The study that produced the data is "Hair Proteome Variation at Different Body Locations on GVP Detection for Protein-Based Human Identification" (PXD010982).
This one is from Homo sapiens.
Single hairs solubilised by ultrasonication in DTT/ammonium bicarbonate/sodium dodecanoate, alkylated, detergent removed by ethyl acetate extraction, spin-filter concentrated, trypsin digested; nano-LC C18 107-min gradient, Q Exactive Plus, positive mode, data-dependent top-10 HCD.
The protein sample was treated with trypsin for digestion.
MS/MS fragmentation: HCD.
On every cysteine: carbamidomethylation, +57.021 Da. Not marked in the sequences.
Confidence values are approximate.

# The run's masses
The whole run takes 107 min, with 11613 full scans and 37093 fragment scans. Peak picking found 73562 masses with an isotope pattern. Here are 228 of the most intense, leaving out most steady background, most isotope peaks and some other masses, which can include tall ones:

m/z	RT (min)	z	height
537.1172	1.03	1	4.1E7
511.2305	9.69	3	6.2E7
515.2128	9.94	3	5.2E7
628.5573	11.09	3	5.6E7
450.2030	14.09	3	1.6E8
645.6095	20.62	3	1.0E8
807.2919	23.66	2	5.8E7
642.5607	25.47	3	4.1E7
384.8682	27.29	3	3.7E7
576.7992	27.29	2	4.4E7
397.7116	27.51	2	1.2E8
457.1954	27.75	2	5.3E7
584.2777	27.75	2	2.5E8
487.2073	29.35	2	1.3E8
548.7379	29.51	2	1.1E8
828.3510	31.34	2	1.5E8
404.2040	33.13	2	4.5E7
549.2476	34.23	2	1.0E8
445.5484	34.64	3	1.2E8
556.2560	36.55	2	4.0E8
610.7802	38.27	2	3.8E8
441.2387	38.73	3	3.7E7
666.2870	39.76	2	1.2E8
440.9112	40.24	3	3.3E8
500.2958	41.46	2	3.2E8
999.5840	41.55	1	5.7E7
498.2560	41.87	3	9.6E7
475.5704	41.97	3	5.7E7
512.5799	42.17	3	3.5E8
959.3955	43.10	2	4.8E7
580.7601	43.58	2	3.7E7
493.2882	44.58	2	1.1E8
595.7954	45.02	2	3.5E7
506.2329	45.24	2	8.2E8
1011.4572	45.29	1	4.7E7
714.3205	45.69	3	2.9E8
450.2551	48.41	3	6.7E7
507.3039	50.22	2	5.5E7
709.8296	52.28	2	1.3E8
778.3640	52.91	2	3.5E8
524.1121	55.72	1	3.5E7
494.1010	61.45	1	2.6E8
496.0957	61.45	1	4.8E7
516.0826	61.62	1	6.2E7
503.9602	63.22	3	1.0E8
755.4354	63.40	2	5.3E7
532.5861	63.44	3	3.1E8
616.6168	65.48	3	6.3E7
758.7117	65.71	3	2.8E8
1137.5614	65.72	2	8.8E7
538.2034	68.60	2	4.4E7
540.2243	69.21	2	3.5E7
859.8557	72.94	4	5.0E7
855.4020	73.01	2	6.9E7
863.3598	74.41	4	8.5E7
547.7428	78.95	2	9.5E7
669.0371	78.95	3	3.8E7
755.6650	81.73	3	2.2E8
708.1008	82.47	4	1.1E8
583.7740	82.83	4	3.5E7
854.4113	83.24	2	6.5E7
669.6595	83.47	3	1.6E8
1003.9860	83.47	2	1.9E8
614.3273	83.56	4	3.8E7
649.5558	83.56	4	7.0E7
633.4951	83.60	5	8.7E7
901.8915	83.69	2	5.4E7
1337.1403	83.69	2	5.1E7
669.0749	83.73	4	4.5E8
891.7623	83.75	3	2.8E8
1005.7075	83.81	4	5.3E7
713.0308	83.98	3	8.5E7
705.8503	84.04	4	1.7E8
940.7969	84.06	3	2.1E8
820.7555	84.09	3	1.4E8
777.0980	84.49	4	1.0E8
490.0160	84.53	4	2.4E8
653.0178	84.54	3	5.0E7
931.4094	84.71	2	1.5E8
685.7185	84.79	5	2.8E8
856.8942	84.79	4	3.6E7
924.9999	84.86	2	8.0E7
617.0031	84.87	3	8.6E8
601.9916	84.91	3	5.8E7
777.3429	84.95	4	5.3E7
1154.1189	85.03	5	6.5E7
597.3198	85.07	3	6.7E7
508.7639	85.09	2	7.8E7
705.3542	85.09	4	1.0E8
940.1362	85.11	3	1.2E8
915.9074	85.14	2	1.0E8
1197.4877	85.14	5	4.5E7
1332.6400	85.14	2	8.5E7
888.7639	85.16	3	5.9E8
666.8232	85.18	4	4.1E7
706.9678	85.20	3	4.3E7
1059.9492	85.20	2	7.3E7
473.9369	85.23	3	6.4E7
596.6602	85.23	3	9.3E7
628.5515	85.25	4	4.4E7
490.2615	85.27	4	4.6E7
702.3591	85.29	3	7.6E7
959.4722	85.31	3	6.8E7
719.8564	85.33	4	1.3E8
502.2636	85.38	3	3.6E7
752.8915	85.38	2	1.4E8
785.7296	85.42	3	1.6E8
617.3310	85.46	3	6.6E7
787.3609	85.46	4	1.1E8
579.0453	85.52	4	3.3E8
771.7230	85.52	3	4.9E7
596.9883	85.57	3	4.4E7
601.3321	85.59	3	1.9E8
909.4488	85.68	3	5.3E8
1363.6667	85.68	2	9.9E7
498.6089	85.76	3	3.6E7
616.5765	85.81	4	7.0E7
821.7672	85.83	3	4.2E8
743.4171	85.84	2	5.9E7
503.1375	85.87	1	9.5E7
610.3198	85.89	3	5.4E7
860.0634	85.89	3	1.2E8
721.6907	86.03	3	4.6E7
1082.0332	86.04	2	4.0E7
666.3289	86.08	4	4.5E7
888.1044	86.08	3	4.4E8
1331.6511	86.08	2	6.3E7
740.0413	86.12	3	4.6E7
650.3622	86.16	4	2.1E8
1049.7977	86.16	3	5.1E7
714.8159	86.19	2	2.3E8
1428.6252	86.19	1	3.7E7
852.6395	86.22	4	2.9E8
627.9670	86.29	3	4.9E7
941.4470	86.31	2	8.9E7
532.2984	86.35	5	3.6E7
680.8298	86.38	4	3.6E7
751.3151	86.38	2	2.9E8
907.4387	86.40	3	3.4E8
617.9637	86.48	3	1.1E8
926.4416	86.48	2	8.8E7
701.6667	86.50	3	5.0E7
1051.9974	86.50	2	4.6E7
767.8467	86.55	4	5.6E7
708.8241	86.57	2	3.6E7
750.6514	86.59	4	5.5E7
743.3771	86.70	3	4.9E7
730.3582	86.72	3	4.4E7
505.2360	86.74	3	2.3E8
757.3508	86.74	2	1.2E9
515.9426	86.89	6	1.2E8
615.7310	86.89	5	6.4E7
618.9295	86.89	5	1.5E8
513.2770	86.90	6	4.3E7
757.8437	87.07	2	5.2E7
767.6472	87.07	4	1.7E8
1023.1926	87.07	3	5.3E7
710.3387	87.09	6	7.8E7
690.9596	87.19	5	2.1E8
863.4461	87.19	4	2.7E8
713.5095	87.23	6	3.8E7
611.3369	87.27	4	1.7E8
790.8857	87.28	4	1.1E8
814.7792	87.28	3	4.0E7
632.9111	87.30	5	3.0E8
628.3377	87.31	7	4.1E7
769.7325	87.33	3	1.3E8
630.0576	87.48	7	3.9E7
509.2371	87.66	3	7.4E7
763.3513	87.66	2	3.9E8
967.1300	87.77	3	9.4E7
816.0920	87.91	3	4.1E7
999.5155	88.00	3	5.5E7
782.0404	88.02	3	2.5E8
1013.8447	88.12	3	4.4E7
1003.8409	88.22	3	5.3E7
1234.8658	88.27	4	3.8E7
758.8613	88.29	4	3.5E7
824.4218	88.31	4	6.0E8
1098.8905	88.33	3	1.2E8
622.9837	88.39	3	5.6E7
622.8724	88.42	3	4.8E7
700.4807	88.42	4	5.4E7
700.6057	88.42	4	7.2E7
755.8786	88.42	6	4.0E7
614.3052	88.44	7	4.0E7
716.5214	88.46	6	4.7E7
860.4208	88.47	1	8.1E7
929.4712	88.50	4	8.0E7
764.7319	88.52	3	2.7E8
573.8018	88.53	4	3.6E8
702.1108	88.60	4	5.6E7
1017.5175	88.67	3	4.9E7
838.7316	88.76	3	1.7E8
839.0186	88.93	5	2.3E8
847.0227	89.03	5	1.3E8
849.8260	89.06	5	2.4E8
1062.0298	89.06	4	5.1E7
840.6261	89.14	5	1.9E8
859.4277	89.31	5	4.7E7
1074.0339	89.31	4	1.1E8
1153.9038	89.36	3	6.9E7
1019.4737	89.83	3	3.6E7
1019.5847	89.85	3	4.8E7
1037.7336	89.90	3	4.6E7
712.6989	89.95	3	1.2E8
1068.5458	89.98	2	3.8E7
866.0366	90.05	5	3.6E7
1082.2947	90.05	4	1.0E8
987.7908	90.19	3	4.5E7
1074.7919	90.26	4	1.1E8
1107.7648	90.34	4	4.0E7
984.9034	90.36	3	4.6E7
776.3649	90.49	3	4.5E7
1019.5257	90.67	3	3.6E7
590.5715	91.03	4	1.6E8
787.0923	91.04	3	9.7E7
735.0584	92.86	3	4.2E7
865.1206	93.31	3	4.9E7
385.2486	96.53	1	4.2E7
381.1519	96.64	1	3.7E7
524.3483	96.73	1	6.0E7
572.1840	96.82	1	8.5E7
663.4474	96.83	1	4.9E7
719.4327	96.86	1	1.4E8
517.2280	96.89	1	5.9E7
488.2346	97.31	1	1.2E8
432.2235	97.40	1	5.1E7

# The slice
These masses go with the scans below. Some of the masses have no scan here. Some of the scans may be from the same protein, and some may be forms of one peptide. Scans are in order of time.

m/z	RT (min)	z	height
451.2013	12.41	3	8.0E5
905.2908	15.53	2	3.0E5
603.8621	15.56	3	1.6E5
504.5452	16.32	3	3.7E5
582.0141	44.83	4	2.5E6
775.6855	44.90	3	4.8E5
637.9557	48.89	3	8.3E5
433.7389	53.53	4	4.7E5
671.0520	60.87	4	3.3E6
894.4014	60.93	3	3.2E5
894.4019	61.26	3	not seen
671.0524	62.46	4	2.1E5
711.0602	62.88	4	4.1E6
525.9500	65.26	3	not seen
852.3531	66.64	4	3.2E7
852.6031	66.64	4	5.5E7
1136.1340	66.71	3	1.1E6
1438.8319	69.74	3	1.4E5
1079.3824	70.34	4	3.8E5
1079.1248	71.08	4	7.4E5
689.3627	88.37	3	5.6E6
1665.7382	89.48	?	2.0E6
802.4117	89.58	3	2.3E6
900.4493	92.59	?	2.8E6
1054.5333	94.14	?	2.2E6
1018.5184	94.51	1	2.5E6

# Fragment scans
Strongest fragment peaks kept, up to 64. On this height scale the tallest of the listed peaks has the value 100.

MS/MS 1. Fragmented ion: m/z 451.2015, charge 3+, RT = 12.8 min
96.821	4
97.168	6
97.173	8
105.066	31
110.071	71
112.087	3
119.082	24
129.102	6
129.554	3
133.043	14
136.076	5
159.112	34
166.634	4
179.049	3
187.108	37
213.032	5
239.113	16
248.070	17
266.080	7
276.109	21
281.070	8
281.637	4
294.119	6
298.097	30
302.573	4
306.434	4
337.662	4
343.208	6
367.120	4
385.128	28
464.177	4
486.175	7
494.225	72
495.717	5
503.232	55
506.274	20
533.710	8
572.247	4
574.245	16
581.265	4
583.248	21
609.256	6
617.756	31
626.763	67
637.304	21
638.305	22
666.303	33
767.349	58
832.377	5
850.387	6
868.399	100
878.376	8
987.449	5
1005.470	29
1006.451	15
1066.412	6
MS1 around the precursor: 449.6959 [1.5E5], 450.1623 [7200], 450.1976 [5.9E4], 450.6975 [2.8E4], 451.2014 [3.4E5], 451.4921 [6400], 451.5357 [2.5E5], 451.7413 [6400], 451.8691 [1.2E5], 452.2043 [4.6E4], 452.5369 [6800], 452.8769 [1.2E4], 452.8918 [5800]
Leading candidate: VSCHTTCYRPA
Match probability: 99%
Alternatives: none close
Fragment annotation: [(110.071, "Imm-H"), (112.087, "Imm-R-NH3"), (133.043, "Imm-C(cam)"), (136.076, "Imm-Y"), (159.112, "a(2)"), (187.108, "b(2)"), (239.113, "internal-HT"), (248.070, "internal-SC"), (298.097, "internal-CH"), (343.208, "y(3)"), (367.120, "internal-SCH-H2O"), (385.128, "internal-SCH"), (486.175, "internal-SCHT"), (494.225, "y(8)-H2O++"), (503.232, "y(8)++"), (506.274, "y(4)"), (574.245, "b(9)-H2O++"), (583.248, "b(9)++"), (617.756, "y(10)-H2O++"), (626.763, "y(10)++"), (666.303, "y(5)"), (767.349, "y(6)"), (850.387, "y(7)-H2O"), (868.399, "y(7)"), (987.449, "y(8)-H2O")]

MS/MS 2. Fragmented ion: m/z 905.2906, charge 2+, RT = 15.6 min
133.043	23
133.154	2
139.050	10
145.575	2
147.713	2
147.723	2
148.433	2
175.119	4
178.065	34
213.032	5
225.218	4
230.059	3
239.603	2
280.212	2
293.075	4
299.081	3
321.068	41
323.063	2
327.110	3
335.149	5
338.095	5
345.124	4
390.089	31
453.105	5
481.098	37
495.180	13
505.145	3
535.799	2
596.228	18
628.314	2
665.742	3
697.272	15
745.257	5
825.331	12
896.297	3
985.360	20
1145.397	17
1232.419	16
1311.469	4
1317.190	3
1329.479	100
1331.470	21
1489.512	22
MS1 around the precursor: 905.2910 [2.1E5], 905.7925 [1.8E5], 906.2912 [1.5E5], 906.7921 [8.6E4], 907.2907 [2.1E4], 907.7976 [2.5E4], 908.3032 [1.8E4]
Leading candidate: CCCPSCCQTTCCR
Match probability: 99%
Alternatives: none close
Fragment annotation: [(133.043, "a(1)"), (175.119, "y(1)"), (293.075, "a(2)"), (321.068, "b(2)"), (327.110, "internal-CPS-H2O"), (335.149, "y(2)"), (345.124, "internal-CPS"), (453.105, "a(3)"), (481.098, "b(3)"), (495.180, "y(3)"), (596.228, "y(4)"), (697.272, "y(5)"), (745.257, "y(11)++"), (825.331, "y(6)"), (985.360, "y(7)"), (1145.397, "y(8)"), (1232.419, "y(9)"), (1311.469, "y(10)-H2O"), (1329.479, "y(10)"), (1489.512, "y(11)")]

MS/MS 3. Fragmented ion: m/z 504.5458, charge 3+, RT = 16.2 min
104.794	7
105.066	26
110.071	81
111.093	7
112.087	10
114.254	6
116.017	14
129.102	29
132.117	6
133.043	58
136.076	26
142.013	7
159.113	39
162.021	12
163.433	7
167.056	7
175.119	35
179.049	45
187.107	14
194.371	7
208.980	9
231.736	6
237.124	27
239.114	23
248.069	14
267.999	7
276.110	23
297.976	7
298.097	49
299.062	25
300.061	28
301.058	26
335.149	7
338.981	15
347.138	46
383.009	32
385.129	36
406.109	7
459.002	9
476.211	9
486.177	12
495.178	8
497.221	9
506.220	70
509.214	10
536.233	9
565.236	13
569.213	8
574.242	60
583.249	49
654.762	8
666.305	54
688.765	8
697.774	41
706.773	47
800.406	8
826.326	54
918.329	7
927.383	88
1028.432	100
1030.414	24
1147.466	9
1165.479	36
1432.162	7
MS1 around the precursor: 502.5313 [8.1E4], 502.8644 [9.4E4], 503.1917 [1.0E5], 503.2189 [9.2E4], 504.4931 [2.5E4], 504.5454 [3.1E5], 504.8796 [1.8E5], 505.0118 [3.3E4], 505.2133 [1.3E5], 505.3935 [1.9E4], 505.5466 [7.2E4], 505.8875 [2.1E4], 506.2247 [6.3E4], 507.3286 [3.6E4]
Relative to scan 1, this peptide measures about 160.03 Da heavier. Recurring here: scan 1's b(2) and b(9)++. Moved by the same mass, divided by the ion's charge: scan 1's y(4) to 666.305 (y(5) here), y(5) to 826.326 (y(6) here), y(6) to 927.383 (y(7) here), y(7) to 1028.432 (y(8) here), y(10)++ to 706.773 (y(11)++ here).
Leading candidate: VSCHTTCYRPAC
Match probability: 99%
Alternatives: none close
Fragment annotation: [(110.071, "Imm-H"), (112.087, "Imm-R-NH3"), (133.043, "Imm-C(cam)"), (136.076, "Imm-Y"), (159.113, "a(2)"), (179.049, "y(1)"), (187.107, "b(2)"), (239.114, "internal-HT"), (248.069, "internal-SC"), (298.097, "internal-CH"), (347.138, "b(3)"), (385.129, "internal-SCH"), (486.177, "internal-SCHT"), (574.242, "b(9)-H2O++"), (583.249, "b(9)++"), (666.305, "y(5)"), (697.774, "y(11)-H2O++"), (706.773, "y(11)++"), (826.326, "y(6)"), (927.383, "y(7)"), (1028.432, "y(8)"), (1147.466, "b(9)-H2O"), (1165.479, "b(9)")]

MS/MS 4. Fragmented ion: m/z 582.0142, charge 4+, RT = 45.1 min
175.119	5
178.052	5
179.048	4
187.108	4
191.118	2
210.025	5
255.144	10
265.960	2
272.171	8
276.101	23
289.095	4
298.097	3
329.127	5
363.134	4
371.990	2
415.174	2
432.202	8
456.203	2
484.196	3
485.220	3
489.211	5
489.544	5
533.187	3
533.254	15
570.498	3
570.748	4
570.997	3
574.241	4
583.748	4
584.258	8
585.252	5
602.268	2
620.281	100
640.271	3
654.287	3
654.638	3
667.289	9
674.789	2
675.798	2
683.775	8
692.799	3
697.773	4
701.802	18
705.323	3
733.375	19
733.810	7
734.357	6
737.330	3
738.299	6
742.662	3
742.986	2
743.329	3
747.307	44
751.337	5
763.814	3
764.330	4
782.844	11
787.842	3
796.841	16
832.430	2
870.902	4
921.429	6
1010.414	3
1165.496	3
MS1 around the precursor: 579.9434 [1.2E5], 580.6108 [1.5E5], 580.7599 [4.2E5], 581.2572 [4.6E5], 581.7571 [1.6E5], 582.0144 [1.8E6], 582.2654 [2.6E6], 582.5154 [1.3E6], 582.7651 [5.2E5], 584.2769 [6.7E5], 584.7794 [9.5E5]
Leading candidate: VSCHTTCYRPACVISTCPR
Match probability: 99%
Alternatives: none close
Fragment annotation: [(175.119, "y(1)"), (187.108, "b(2)"), (255.144, "y(2)-NH3"), (272.171, "y(2)"), (298.097, "internal-CH"), (329.127, "b(3)-H2O"), (363.134, "internal-TTC"), (415.174, "y(3)-NH3"), (432.202, "y(3)"), (456.203, "a(4)"), (484.196, "b(4)"), (533.254, "y(4)"), (574.241, "b(9)-H2O++"), (602.268, "y(5)-H2O"), (620.281, "y(5)"), (667.289, "b(11)++"), (738.299, "b(12)-H2O++"), (742.662, "y(18)+++"), (747.307, "b(12)++"), (787.842, "b(13)-H2O++"), (796.841, "b(13)++"), (832.430, "y(7)"), (870.902, "y(14)++"), (921.429, "y(15)++"), (1165.496, "b(9)")]

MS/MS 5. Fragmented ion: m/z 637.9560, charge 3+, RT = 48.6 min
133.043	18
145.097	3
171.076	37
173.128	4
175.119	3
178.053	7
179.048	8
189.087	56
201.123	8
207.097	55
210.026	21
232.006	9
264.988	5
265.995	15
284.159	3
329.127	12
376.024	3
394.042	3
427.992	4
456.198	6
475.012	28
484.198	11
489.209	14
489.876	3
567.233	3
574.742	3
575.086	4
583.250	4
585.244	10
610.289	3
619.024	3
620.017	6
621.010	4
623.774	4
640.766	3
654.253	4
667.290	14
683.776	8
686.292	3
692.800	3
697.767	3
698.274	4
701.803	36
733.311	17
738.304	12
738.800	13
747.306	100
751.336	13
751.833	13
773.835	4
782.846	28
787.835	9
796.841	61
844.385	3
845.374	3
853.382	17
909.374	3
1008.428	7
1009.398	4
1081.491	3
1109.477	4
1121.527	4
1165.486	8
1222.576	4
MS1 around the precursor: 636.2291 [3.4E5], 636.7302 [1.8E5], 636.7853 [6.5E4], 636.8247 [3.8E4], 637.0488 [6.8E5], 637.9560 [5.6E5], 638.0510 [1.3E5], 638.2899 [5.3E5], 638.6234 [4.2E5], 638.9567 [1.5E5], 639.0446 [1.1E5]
Relative to scan 4, this peptide measures about 413.18 Da lighter. Shared peaks include scan 4's b(4), b(9), b(11)++, b(12)++ and b(13)++. Shifted by that mass: scan 4's y(5) to 207.097 (y(2) here).
Leading candidate: VSCHTTCYRPACVIST
Match probability: 99%
Alternatives: none close
Fragment annotation: [(133.043, "Imm-C(cam)"), (173.128, "internal-IS-CO"), (189.087, "y(2)-H2O"), (201.123, "internal-IS"), (207.097, "y(2)"), (329.127, "b(3)-H2O"), (456.198, "a(4)"), (484.198, "b(4)"), (567.233, "b(5)-H2O"), (583.250, "b(9)++"), (585.244, "b(5)"), (667.290, "b(11)++"), (686.292, "b(6)"), (738.304, "b(12)-H2O++"), (738.800, "b(12)-NH3++"), (747.306, "b(12)++"), (787.835, "b(13)-H2O++"), (796.841, "b(13)++"), (844.385, "b(14)-H2O++"), (853.382, "b(14)++"), (1165.486, "b(9)")]

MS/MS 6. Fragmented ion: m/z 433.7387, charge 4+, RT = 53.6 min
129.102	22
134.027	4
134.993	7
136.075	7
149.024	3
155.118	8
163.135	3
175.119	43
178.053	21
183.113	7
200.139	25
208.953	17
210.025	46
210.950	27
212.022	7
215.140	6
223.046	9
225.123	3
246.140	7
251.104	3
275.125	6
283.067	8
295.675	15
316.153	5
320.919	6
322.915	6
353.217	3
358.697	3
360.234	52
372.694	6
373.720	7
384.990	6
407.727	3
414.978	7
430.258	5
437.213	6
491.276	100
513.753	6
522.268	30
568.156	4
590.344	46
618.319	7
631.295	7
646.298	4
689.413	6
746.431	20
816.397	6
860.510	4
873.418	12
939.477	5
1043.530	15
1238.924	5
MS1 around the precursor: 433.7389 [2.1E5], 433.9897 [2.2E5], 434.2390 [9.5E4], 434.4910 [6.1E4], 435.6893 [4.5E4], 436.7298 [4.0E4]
Leading candidate: NLHHELELGVVMGKR
Match probability: 99%
Alternatives: none close
Fragment annotation: [(175.119, "y(1)"), (200.139, "a(2)"), (246.140, "y(4)++"), (275.125, "internal-HH"), (295.675, "y(5)++"), (316.153, "b(5)++"), (360.234, "y(3)"), (372.694, "b(6)++"), (373.720, "y(7)++"), (430.258, "y(8)++"), (437.213, "b(7)++"), (491.276, "y(4)"), (513.753, "b(9)-NH3++"), (522.268, "b(9)++"), (590.344, "y(5)"), (631.295, "b(5)"), (689.413, "y(6)"), (746.431, "y(7)"), (873.418, "b(7)"), (1043.530, "b(9)")]

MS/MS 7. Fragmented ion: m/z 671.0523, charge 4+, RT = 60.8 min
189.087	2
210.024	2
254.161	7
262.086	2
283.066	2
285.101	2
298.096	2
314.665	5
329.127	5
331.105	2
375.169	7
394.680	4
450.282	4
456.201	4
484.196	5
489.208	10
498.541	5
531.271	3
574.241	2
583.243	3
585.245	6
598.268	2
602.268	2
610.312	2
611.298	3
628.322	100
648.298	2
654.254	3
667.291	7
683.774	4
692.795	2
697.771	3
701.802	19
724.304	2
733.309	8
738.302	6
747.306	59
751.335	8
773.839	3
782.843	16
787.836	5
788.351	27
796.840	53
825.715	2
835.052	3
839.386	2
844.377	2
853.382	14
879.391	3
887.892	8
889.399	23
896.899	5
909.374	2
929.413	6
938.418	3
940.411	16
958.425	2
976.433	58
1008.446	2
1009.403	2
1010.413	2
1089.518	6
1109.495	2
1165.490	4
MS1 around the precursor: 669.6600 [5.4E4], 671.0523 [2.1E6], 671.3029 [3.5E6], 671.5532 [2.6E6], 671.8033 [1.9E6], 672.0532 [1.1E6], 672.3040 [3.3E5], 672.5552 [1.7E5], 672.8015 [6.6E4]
Against scan 4, this peptide measures about 356.15 Da heavier. The peaks in common include scan 4's b(4), b(9), b(11)++, b(12)++ and b(13)++. Moved by the same mass: scan 4's y(1) to 531.271 (y(4) here), y(2) to 628.322 (y(5) here), y(3) to 788.351 (y(6) here), y(4) to 889.399 (y(7) here), y(5) to 976.433 (y(8) here).
Leading candidate: VSCHTTCYRPACVISTCPRPVC
Match probability: 99%
Alternatives: none close
Fragment annotation: [(189.087, "internal-ST"), (254.161, "internal-RP"), (262.086, "internal-TC"), (298.096, "internal-CH"), (314.665, "y(5)++"), (329.127, "b(3)-H2O"), (375.169, "y(3)"), (394.680, "y(6)++"), (450.282, "internal-PRPV"), (456.201, "a(4)"), (484.196, "b(4)"), (498.541, "b(12)+++"), (531.271, "y(4)"), (574.241, "b(9)-H2O++"), (583.243, "b(9)++"), (585.245, "b(5)"), (598.268, "b(15)+++"), (611.298, "y(5)-NH3"), (628.322, "y(5)"), (667.291, "b(11)++"), (738.302, "b(12)-H2O++"), (747.306, "b(12)++"), (787.836, "b(13)-H2O++"), (788.351, "y(6)"), (796.840, "b(13)++"), (835.052, "b(21)+++"), (844.377, "b(14)-H2O++"), (853.382, "b(14)++"), (887.892, "b(15)-H2O++"), (889.399, "y(7)"), (896.899, "b(15)++"), (938.418, "b(16)-H2O++"), (958.425, "y(8)-H2O"), (976.433, "y(8)"), (1089.518, "y(9)"), (1165.490, "b(9)")]

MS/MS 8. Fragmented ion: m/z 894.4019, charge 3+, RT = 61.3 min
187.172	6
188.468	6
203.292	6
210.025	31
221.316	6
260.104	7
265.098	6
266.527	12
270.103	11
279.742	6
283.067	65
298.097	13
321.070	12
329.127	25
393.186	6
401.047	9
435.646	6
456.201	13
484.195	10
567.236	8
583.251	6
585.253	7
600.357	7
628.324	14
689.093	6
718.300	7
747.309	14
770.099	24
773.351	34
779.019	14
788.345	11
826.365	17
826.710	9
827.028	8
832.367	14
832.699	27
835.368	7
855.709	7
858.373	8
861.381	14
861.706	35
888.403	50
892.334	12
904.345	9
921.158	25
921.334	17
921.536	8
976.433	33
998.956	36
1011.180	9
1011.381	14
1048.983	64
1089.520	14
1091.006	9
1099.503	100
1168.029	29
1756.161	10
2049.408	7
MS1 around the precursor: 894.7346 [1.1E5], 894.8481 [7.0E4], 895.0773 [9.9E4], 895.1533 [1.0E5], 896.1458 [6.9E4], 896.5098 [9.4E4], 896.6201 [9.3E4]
The same neutral mass as scan 7, in a different charge state. Recurring here: that scan's b(4), b(5), b(9)++, b(12)++, y(5), y(6), y(8) and y(9).
Leading candidate: VSCHTTCYRPACVISTCPRPVC
Match probability: 90%
Alternatives: none close
Fragment annotation: [(260.104, "y(2)-H2O"), (329.127, "b(3)-H2O"), (456.201, "a(4)"), (484.195, "b(4)"), (567.236, "b(5)-H2O"), (583.251, "b(9)++"), (585.253, "b(5)"), (628.324, "y(5)"), (747.309, "b(12)++"), (779.019, "y(19)+++"), (788.345, "y(6)"), (832.367, "y(20)+++"), (832.699, "y(20)+++ iso1"), (861.381, "y(21)+++"), (888.403, "parent-H2O+++"), (976.433, "y(8)"), (1048.983, "y(17)++"), (1089.520, "y(9)"), (1091.006, "y(18)-NH3++"), (1099.503, "y(18)++"), (1168.029, "y(19)++")]

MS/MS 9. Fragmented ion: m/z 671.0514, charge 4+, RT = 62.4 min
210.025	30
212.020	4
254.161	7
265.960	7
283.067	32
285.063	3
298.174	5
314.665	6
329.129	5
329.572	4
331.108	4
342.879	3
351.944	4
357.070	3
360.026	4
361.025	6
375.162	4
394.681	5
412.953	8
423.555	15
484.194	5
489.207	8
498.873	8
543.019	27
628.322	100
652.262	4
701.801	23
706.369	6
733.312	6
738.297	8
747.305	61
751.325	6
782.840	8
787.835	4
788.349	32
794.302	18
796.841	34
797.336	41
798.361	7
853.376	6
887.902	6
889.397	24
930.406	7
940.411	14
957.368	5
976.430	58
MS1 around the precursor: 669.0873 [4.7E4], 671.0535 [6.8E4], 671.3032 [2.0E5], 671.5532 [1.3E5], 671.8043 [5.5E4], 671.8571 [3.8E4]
The same precursor as scan 7, but 2 min later. The peaks in common include scan 7's b(13)++, b(14)++, y(5), y(5)++, y(6), y(6)++, y(7) and y(8).
Leading candidate: VSCHTTCYRPACVISTCPRPVC
Match probability: 90%
Alternatives: none close
Fragment annotation: [(254.161, "internal-RP"), (314.665, "y(5)++"), (329.129, "b(3)-H2O"), (394.681, "y(6)++"), (484.194, "b(4)"), (628.322, "y(5)"), (738.297, "b(12)-H2O++"), (747.305, "b(12)++"), (787.835, "b(13)-H2O++"), (788.349, "y(6)"), (796.841, "b(13)++"), (797.336, "b(13)++ iso1"), (853.376, "b(14)++"), (887.902, "b(15)-H2O++"), (889.397, "y(7)"), (976.430, "y(8)")]

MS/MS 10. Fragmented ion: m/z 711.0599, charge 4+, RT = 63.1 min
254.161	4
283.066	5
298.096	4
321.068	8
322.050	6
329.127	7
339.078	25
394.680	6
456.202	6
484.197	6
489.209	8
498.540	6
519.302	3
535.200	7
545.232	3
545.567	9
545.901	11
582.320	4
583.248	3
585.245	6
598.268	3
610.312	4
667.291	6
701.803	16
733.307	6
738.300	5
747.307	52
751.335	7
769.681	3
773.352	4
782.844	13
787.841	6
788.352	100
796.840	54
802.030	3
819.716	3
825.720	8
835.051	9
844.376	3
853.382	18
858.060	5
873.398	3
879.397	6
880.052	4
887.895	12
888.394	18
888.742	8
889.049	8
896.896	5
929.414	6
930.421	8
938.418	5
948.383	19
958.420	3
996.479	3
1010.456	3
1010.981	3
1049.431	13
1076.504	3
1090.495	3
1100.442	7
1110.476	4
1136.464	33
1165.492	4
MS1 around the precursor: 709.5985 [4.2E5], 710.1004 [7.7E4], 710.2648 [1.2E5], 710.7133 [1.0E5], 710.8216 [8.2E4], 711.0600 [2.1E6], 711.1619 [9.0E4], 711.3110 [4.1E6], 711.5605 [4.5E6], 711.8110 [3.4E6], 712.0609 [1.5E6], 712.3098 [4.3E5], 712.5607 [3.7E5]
Relative to scan 8, this peptide measures about 160.03 Da heavier. The peaks in common include that scan's b(4), b(5), b(9)++ and b(12)++. Moved by the same mass: scan 8's y(5) to 788.352 (y(6) here), y(6) to 948.383 (y(7) here), y(8) to 1136.464 (y(9) here).
Leading candidate: VSCHTTCYRPACVISTCPRPVCC
Match probability: 99%
Alternatives: none close
Fragment annotation: [(254.161, "internal-RP"), (298.096, "internal-CH"), (321.068, "y(2)-H2O"), (329.127, "b(3)-H2O"), (339.078, "y(2)"), (394.680, "y(6)++"), (456.202, "a(4)"), (484.197, "b(4)"), (498.540, "b(12)+++"), (535.200, "y(4)"), (583.248, "b(9)++"), (585.245, "b(5)"), (598.268, "b(15)+++"), (610.312, "internal-PRPVC"), (667.291, "b(11)++"), (738.300, "b(12)-H2O++"), (747.307, "b(12)++"), (769.681, "b(19)+++"), (787.841, "b(13)-H2O++"), (788.352, "y(6)"), (796.840, "b(13)++"), (802.030, "b(20)+++"), (835.051, "b(21)+++"), (844.376, "b(14)-H2O++"), (853.382, "b(14)++"), (887.895, "b(15)-H2O++"), (888.394, "b(22)+++"), (896.896, "b(15)++"), (938.418, "b(16)-H2O++"), (948.383, "y(7)"), (1049.431, "y(8)"), (1136.464, "y(9)"), (1165.492, "b(9)")]

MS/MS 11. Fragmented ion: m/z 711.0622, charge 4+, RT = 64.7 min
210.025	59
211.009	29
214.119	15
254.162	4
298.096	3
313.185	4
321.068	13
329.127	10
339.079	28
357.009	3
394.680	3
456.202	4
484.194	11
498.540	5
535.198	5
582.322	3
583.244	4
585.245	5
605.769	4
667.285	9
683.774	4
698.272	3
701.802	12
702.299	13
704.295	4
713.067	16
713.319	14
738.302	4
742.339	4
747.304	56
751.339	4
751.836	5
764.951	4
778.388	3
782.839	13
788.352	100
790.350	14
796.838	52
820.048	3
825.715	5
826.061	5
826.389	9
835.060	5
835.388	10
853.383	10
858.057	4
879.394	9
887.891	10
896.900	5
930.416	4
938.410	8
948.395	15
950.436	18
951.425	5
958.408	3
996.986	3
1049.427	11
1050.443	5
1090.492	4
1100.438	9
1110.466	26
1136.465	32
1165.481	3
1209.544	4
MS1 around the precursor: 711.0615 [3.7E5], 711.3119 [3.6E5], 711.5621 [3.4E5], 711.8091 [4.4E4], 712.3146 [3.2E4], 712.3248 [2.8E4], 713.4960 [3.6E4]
The same precursor as scan 10, but 2 min later. Recurring here: scan 10's b(21)+++, y(2), y(4), y(6), y(6)++, y(7), y(8) and y(9).
Leading candidate: VSCHTTCYRPACVISTCPRPVCC
Match probability: 99%
Alternatives: none close
Fragment annotation: [(254.162, "internal-RP"), (298.096, "internal-CH"), (321.068, "y(2)-H2O"), (329.127, "b(3)-H2O"), (339.079, "y(2)"), (394.680, "y(6)++"), (456.202, "a(4)"), (484.194, "b(4)"), (498.540, "b(12)+++"), (535.198, "y(4)"), (583.244, "b(9)++"), (585.245, "b(5)"), (667.285, "b(11)++"), (738.302, "b(12)-H2O++"), (747.304, "b(12)++"), (788.352, "y(6)"), (790.350, "y(13)++"), (796.838, "b(13)++"), (835.060, "b(21)+++"), (835.388, "b(21)+++ iso1"), (853.383, "b(14)++"), (887.891, "b(15)-H2O++"), (896.900, "b(15)++"), (938.410, "b(16)-H2O++"), (948.395, "y(7)"), (1049.427, "y(8)"), (1136.465, "y(9)"), (1165.481, "b(9)")]

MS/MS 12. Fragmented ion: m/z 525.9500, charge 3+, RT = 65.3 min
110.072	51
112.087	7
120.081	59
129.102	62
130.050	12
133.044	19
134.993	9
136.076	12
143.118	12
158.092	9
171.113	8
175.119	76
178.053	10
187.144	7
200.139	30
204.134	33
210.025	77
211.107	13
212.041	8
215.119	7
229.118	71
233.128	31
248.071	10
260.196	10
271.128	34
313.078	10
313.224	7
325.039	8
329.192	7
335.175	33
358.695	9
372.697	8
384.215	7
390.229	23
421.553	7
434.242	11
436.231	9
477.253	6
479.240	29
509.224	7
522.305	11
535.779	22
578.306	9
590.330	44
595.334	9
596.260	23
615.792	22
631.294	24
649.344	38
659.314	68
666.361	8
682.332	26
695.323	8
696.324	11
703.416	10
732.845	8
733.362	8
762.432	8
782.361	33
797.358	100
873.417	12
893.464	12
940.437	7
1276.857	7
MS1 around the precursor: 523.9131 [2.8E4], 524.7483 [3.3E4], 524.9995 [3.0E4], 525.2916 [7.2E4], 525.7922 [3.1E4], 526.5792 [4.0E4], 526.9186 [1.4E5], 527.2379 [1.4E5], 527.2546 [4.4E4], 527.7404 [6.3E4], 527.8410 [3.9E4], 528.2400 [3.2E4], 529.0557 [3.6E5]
Relative to scan 6, the neutral mass is about 156.10 Da lighter. Shared peaks include scan 6's b(5), b(6)++ and b(7). Moved by the same mass: that scan's y(3) to 204.134 (y(2) here), y(4) to 335.175 (y(3) here), y(5) to 434.242 (y(4) here), y(7) to 590.330 (y(6) here).
Leading candidate: NLHHELELGVVMGK
Match probability: 99%
Alternatives: none close
Fragment annotation: [(110.072, "Imm-H"), (129.102, "y(1)-H2O"), (200.139, "a(2)"), (204.134, "y(2)"), (211.107, "b(2)-NH3"), (335.175, "y(3)"), (372.697, "b(6)++"), (434.242, "y(4)"), (590.330, "y(6)"), (631.294, "b(5)"), (703.416, "y(7)"), (873.417, "b(7)")]

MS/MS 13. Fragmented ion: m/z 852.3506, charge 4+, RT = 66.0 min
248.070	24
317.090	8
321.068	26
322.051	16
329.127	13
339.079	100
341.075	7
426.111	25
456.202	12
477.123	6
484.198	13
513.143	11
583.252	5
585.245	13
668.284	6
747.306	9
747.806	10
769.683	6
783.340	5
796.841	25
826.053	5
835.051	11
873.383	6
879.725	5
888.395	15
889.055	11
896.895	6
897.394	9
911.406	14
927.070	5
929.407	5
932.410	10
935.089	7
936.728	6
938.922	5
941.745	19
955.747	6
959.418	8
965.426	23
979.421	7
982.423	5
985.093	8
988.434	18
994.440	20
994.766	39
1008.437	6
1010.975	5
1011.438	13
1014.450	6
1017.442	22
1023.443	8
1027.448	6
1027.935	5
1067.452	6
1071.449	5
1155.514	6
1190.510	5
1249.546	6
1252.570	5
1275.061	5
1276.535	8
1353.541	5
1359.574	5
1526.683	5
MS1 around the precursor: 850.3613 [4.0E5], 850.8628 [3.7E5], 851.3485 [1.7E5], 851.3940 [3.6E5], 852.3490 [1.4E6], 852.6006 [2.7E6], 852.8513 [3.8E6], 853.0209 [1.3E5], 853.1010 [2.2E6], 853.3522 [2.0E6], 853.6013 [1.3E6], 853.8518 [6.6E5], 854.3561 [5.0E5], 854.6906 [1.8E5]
Compared with scan 11, the neutral mass is about 565.15 Da heavier. The peaks in common include scan 11's b(4), b(5), b(9)++, b(12)++, b(13)++, b(15)++, b(21)+++ and y(2).
Leading candidate: VSCHTTCYRPACVISTCPRPVCCASSCC
Match probability: 99%
Alternatives: none close
Fragment annotation: [(248.070, "internal-SC"), (321.068, "y(2)-H2O"), (329.127, "b(3)-H2O"), (339.079, "y(2)"), (426.111, "y(3)"), (456.202, "a(4)"), (484.198, "b(4)"), (513.143, "y(4)"), (583.252, "b(9)++"), (585.245, "b(5)"), (668.284, "b(6)-H2O"), (747.306, "b(12)++"), (747.806, "b(12)++ iso1"), (769.683, "b(19)+++"), (796.841, "b(13)++"), (835.051, "b(21)+++"), (888.395, "b(22)+++"), (896.895, "b(15)++"), (897.394, "b(15)++ iso1"), (938.922, "b(16)-NH3++"), (941.745, "b(23)+++"), (965.426, "b(24)+++"), (994.440, "b(25)+++"), (994.766, "b(25)+++ iso1"), (1023.443, "b(26)+++"), (1027.448, "b(17)++"), (1067.452, "b(18)-NH3++"), (1190.510, "y(20)-H2O++"), (1353.541, "y(11)")]

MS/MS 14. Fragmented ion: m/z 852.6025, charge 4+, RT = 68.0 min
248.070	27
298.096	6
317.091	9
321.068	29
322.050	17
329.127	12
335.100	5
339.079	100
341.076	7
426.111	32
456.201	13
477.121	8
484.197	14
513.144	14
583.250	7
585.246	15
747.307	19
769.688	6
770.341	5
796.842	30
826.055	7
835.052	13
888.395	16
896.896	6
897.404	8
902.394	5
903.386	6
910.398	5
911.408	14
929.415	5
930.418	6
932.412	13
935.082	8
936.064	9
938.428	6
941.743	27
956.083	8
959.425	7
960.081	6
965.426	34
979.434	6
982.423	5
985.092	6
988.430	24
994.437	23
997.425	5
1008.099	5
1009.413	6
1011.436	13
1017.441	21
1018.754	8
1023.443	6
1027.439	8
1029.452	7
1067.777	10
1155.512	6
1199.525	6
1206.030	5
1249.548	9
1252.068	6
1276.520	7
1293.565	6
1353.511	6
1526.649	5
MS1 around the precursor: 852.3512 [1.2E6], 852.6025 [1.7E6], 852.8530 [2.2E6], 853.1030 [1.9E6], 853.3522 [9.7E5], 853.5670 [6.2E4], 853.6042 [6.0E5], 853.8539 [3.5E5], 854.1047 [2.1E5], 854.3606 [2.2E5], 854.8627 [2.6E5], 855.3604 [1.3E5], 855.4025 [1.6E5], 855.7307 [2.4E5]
Leading candidate: VSCHTTCYRPACVISTCPRPVCCASSCC at M+1
Match probability: 99%
Alternatives: none close
Fragment annotation: [(248.070, "internal-SC"), (298.096, "internal-CH"), (317.091, "internal-SSC-H2O"), (321.068, "y(2)-H2O"), (329.127, "b(3)-H2O"), (335.100, "internal-SSC"), (339.079, "y(2)"), (426.111, "y(3)"), (456.201, "a(4)"), (484.197, "b(4)"), (513.144, "y(4)"), (583.250, "b(9)++"), (585.246, "b(5)"), (747.307, "b(12)++"), (769.688, "b(19)+++"), (770.341, "internal-PRPVCC"), (796.842, "b(13)++"), (835.052, "b(21)+++"), (888.395, "b(22)+++"), (896.896, "b(15)++"), (897.404, "b(15)++ iso1"), (938.428, "b(16)-H2O++"), (941.743, "b(23)+++"), (965.426, "b(24)+++"), (994.437, "b(25)+++"), (1023.443, "b(26)+++"), (1027.439, "b(17)++"), (1252.068, "b(21)++"), (1353.511, "y(11)")]

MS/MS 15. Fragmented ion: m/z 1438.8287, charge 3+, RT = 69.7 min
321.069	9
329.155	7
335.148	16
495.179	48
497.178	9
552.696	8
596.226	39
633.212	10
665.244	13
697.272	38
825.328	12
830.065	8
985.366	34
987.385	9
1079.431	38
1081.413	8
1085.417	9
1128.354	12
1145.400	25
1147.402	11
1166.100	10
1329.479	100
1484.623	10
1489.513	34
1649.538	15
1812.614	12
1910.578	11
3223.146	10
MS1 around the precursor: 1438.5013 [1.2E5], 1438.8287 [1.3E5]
Leading candidate: VNSCCGSVCSDQGCGQDLCQETCCCPSCCQTTCCR at M+3
Match probability: 45%
Alternatives: VN(+0.98)SCCGSVCSDQGCGQDLCQETCCCPSCCQTTCCR at M+2, 25%; VNSCCGSVCSDQGCGQDLCQ(+0.98)ETCCCPSCCQTTCCR at M+2, 5%; VNSCCGSVCSDQ(+0.98)GCGQDLCQETCCCPSCCQTTCCR at M+2, 5%; something unlisted, 20%
Either deamidation, or the instrument picked a heavier isotope.
Fragment annotation (best match): [(321.069, "internal-CC"), (335.148, "y(2)"), (495.179, "y(3)"), (596.226, "y(4)"), (633.212, "internal-PSCCQ"), (665.244, "y(10)++"), (697.272, "y(5)"), (825.328, "y(6)"), (985.366, "y(7)"), (1128.354, "y(8)-NH3"), (1145.400, "y(8)"), (1329.479, "y(10)"), (1489.513, "y(11)"), (1649.538, "y(12)")]

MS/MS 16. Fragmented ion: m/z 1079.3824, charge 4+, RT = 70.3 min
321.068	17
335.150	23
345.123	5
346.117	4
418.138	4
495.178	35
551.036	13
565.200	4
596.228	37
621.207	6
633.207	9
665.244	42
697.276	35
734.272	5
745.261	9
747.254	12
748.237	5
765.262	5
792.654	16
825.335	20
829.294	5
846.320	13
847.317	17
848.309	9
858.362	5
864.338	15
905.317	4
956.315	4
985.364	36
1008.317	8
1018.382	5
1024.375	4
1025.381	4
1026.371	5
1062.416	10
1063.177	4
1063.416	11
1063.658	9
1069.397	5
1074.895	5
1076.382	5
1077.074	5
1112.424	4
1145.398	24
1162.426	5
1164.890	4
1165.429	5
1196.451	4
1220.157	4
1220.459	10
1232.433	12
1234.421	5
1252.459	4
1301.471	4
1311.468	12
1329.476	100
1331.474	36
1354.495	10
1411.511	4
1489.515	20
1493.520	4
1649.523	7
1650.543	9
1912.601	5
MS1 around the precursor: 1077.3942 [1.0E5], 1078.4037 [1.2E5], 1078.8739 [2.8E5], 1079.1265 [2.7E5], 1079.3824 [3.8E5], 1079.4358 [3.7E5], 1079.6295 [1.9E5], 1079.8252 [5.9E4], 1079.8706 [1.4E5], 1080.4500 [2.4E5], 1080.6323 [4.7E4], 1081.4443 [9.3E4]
Leading candidate: VNSCCGSVCSDQGCGQDLCQETCCCPSCCQTTCCR at M+3
Match probability: 85%
Alternatives: something unlisted, 15%
Fragment annotation: [(321.068, "internal-CC"), (335.150, "y(2)"), (345.123, "internal-CPS"), (346.117, "internal-QGC"), (418.138, "internal-CQE"), (495.178, "y(3)"), (596.228, "y(4)"), (621.207, "b(5)"), (665.244, "y(10)++"), (697.276, "y(5)"), (745.261, "y(11)++"), (747.254, "b(7)-H2O"), (748.237, "b(7)-NH3"), (765.262, "b(7)"), (825.335, "y(6)"), (846.320, "b(8)-H2O"), (847.317, "b(8)-NH3"), (864.338, "b(8)"), (985.364, "y(7)"), (1024.375, "b(9)"), (1025.381, "b(9) iso1"), (1145.398, "y(8)"), (1232.433, "y(9)"), (1311.468, "y(10)-H2O"), (1329.476, "y(10)"), (1354.495, "b(12)"), (1411.511, "b(13)"), (1489.515, "y(11)"), (1649.523, "y(12)")]

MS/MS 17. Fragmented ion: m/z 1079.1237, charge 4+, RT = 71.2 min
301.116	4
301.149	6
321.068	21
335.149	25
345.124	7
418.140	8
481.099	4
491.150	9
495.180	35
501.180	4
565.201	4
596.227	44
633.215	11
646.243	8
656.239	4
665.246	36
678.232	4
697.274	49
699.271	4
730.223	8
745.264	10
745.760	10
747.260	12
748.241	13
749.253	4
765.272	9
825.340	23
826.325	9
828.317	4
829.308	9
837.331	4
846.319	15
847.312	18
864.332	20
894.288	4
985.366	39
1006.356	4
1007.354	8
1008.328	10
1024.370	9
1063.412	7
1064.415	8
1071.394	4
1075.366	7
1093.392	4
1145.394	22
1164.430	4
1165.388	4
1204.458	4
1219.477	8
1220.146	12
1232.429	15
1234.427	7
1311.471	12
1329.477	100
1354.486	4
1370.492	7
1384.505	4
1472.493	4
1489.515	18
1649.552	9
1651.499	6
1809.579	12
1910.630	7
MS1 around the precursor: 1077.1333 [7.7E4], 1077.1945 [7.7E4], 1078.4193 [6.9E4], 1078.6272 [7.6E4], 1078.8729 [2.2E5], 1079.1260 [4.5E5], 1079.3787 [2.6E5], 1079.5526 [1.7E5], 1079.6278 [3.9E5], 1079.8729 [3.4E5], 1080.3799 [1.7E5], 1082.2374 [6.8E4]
Leading candidate: VNSCCGSVCSDQGCGQDLCQETCCCPSCCQTTCCR at M+2
Match probability: 95%
Alternatives: none close
Fragment annotation: [(301.116, "internal-DQG"), (301.149, "b(3)"), (321.068, "internal-CC"), (335.149, "y(2)"), (345.124, "internal-CPS"), (418.140, "internal-CQE"), (481.099, "internal-CCC"), (495.180, "y(3)"), (596.227, "y(4)"), (633.215, "internal-PSCCQ"), (656.239, "y(10)-H2O++"), (665.246, "y(10)++"), (678.232, "b(6)"), (697.274, "y(5)"), (745.264, "y(11)++"), (745.760, "y(11)++ iso1"), (747.260, "b(7)-H2O"), (748.241, "b(7)-NH3"), (765.272, "b(7)"), (825.340, "y(6)"), (846.319, "b(8)-H2O"), (847.312, "b(8)-NH3"), (864.332, "b(8)"), (985.366, "y(7)"), (1006.356, "b(9)-H2O"), (1007.354, "b(9)-NH3"), (1024.370, "b(9)"), (1075.366, "y(16)-H2O++"), (1093.392, "b(10)-H2O"), (1145.394, "y(8)"), (1232.429, "y(9)"), (1311.471, "y(10)-H2O"), (1329.477, "y(10)"), (1354.486, "b(12)"), (1472.493, "y(11)-NH3"), (1489.515, "y(11)"), (1649.552, "y(12)"), (1809.579, "y(13)"), (1910.630, "y(14)")]

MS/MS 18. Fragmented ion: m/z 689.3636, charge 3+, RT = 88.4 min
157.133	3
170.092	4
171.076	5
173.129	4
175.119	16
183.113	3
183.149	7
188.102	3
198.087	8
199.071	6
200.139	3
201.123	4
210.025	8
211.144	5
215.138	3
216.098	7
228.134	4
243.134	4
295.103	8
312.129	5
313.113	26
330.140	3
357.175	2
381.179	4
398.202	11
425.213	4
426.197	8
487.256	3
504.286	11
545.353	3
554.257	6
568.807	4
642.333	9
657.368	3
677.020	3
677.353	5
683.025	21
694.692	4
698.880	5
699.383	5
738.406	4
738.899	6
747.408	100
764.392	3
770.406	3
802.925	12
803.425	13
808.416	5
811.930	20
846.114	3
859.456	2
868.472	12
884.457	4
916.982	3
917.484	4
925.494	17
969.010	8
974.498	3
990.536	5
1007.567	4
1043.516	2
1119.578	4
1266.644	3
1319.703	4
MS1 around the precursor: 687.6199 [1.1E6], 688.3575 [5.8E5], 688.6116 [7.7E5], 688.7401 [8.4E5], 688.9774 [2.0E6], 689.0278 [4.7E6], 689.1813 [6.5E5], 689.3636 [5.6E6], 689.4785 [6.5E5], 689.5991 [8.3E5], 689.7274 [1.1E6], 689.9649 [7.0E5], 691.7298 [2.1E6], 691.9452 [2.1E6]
Leading candidate: ESNLEPLFEGYIETLRR
Match probability: 90%
Alternatives: none close
Fragment annotation: [(175.119, "y(1)"), (183.149, "internal-PL-CO"), (199.071, "b(2)-H2O"), (200.139, "internal-NL-CO"), (211.144, "internal-PL"), (215.138, "internal-TL"), (228.134, "internal-NL"), (243.134, "internal-LE"), (313.113, "b(3)-H2O"), (357.175, "internal-NLE"), (426.197, "b(4)-H2O"), (487.256, "internal-EPLF"), (504.286, "y(8)++"), (545.353, "y(4)"), (568.807, "y(9)++"), (657.368, "y(5)-NH3"), (698.880, "y(11)++"), (699.383, "y(11)++ iso1"), (738.406, "y(12)-H2O++"), (738.899, "y(12)-NH3++"), (747.408, "y(12)++"), (802.925, "y(13)-H2O++"), (803.425, "y(13)-H2O++ iso1"), (811.930, "y(13)++"), (868.472, "y(14)++"), (916.982, "y(15)-NH3++"), (917.484, "y(15)-NH3++ iso1"), (925.494, "y(15)++"), (969.010, "y(16)++"), (990.536, "y(8)-NH3"), (1007.567, "y(8)"), (1119.578, "y(9)-NH3"), (1266.644, "y(10)-NH3")]

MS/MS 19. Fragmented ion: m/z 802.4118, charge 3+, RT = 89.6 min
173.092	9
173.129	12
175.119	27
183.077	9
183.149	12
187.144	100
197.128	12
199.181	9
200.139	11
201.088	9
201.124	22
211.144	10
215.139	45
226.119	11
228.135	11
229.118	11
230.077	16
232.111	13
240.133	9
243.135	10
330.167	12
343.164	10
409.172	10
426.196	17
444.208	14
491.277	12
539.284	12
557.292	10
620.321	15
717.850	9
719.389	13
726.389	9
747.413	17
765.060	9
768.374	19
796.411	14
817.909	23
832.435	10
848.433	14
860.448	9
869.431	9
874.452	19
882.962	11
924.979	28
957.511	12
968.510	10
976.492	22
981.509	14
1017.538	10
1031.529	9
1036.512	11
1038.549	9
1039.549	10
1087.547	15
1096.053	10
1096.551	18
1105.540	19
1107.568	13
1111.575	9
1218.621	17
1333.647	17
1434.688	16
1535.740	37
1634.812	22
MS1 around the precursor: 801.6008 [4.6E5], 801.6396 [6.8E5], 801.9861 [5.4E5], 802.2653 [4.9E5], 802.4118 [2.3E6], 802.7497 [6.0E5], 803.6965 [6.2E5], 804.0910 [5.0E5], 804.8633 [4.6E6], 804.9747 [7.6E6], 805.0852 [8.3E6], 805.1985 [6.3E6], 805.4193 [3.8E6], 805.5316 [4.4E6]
Leading candidate: TLDNLTIVTTDLEQEVEGMRK
Match probability: 99%
Alternatives: none close
Fragment annotation: [(173.129, "internal-VT-CO"), (187.144, "a(2)"), (197.128, "b(2)-H2O"), (200.139, "internal-NL-CO"), (201.124, "internal-VT"), (215.139, "b(2)"), (228.135, "internal-NL"), (229.118, "internal-LD"), (230.077, "internal-DN"), (243.135, "internal-LE"), (330.167, "b(3)"), (343.164, "internal-LDN"), (426.196, "b(4)-H2O"), (444.208, "b(4)"), (491.277, "y(4)"), (539.284, "b(5)-H2O"), (557.292, "b(5)"), (620.321, "y(5)"), (717.850, "y(12)++"), (719.389, "y(6)"), (768.374, "y(13)++"), (796.411, "parent-H2O+++"), (817.909, "y(14)++"), (848.433, "y(7)"), (874.452, "y(15)++"), (924.979, "y(16)++"), (976.492, "y(8)"), (981.509, "y(17)++"), (1087.547, "y(19)-NH3++"), (1096.053, "y(19)++"), (1096.551, "y(19)++ iso1"), (1105.540, "y(9)"), (1218.621, "y(10)"), (1333.647, "y(11)"), (1434.688, "y(12)"), (1535.740, "y(13)"), (1634.812, "y(14)")]

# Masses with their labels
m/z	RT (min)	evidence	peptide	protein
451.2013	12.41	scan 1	VSCHTTCYRPA	KRTAP4-8 (or a close relative)
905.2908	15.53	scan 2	CCCPSCCQTTCCR	KRTAP4-8 (or a close relative)
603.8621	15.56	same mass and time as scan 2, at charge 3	CCCPSCCQTTCCR	KRTAP4-8 (or a close relative)
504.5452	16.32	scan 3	VSCHTTCYRPAC	KRTAP4-8 (or a close relative)
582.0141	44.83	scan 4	VSCHTTCYRPACVISTCPR	KRTAP4-8 (or a close relative)
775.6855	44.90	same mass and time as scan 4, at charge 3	VSCHTTCYRPACVISTCPR	KRTAP4-8 (or a close relative)
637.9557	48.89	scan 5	VSCHTTCYRPACVIST	KRTAP4-8 (or a close relative)
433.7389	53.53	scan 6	NLHHELELGVVMGKR	FAHD1
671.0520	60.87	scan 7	VSCHTTCYRPACVISTCPRPVC	KRTAP4-8 (or a close relative)
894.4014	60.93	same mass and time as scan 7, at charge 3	VSCHTTCYRPACVISTCPRPVC	KRTAP4-8 (or a close relative)
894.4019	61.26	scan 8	VSCHTTCYRPACVISTCPRPVC	KRTAP4-8 (or a close relative)
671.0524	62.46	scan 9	VSCHTTCYRPACVISTCPRPVC	KRTAP4-8 (or a close relative)
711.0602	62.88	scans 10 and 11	VSCHTTCYRPACVISTCPRPVCC	KRTAP4-8 (or a close relative)
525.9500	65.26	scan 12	NLHHELELGVVMGK	FAHD1
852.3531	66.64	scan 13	VSCHTTCYRPACVISTCPRPVCCASSCC	KRTAP4-8 (or a close relative)
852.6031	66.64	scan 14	VSCHTTCYRPACVISTCPRPVCCASSCC at M+1	KRTAP4-8 (or a close relative)
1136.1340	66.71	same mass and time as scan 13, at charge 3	VSCHTTCYRPACVISTCPRPVCCASSCC	KRTAP4-8 (or a close relative)
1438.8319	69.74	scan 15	VNSCCGSVCSDQGCGQDLCQETCCCPSCCQTTCCR at M+3 (uncertain)	KRTAP4-8 (or a close relative)
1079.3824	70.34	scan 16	VNSCCGSVCSDQGCGQDLCQETCCCPSCCQTTCCR at M+3	KRTAP4-8 (or a close relative)
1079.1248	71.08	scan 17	VNSCCGSVCSDQGCGQDLCQETCCCPSCCQTTCCR at M+2	KRTAP4-8 (or a close relative)
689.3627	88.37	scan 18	ESNLEPLFEGYIETLRR	-
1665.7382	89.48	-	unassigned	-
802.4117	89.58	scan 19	TLDNLTIVTTDLEQEVEGMRK	KRT23 (or a close relative)
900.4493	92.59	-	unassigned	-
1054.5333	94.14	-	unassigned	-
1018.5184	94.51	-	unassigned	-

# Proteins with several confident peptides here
- Scans 1, 2, 3, 4, 5, 7, 8, 9, 10, 11, 13, 14, 15, 16 and 17: 9 peptides of Keratin-associated protein 4-8 (KRTAP4-8, Q9BYQ9). These scans cover residues 2-36 and 158-185 of its 185 residues.
- Scans 6 and 12: 2 peptides of Oxaloacetate tautomerase FAHD1, mitochondrial (FAHD1, Q6P587). These scans cover residues 64-78 of its 221 residues.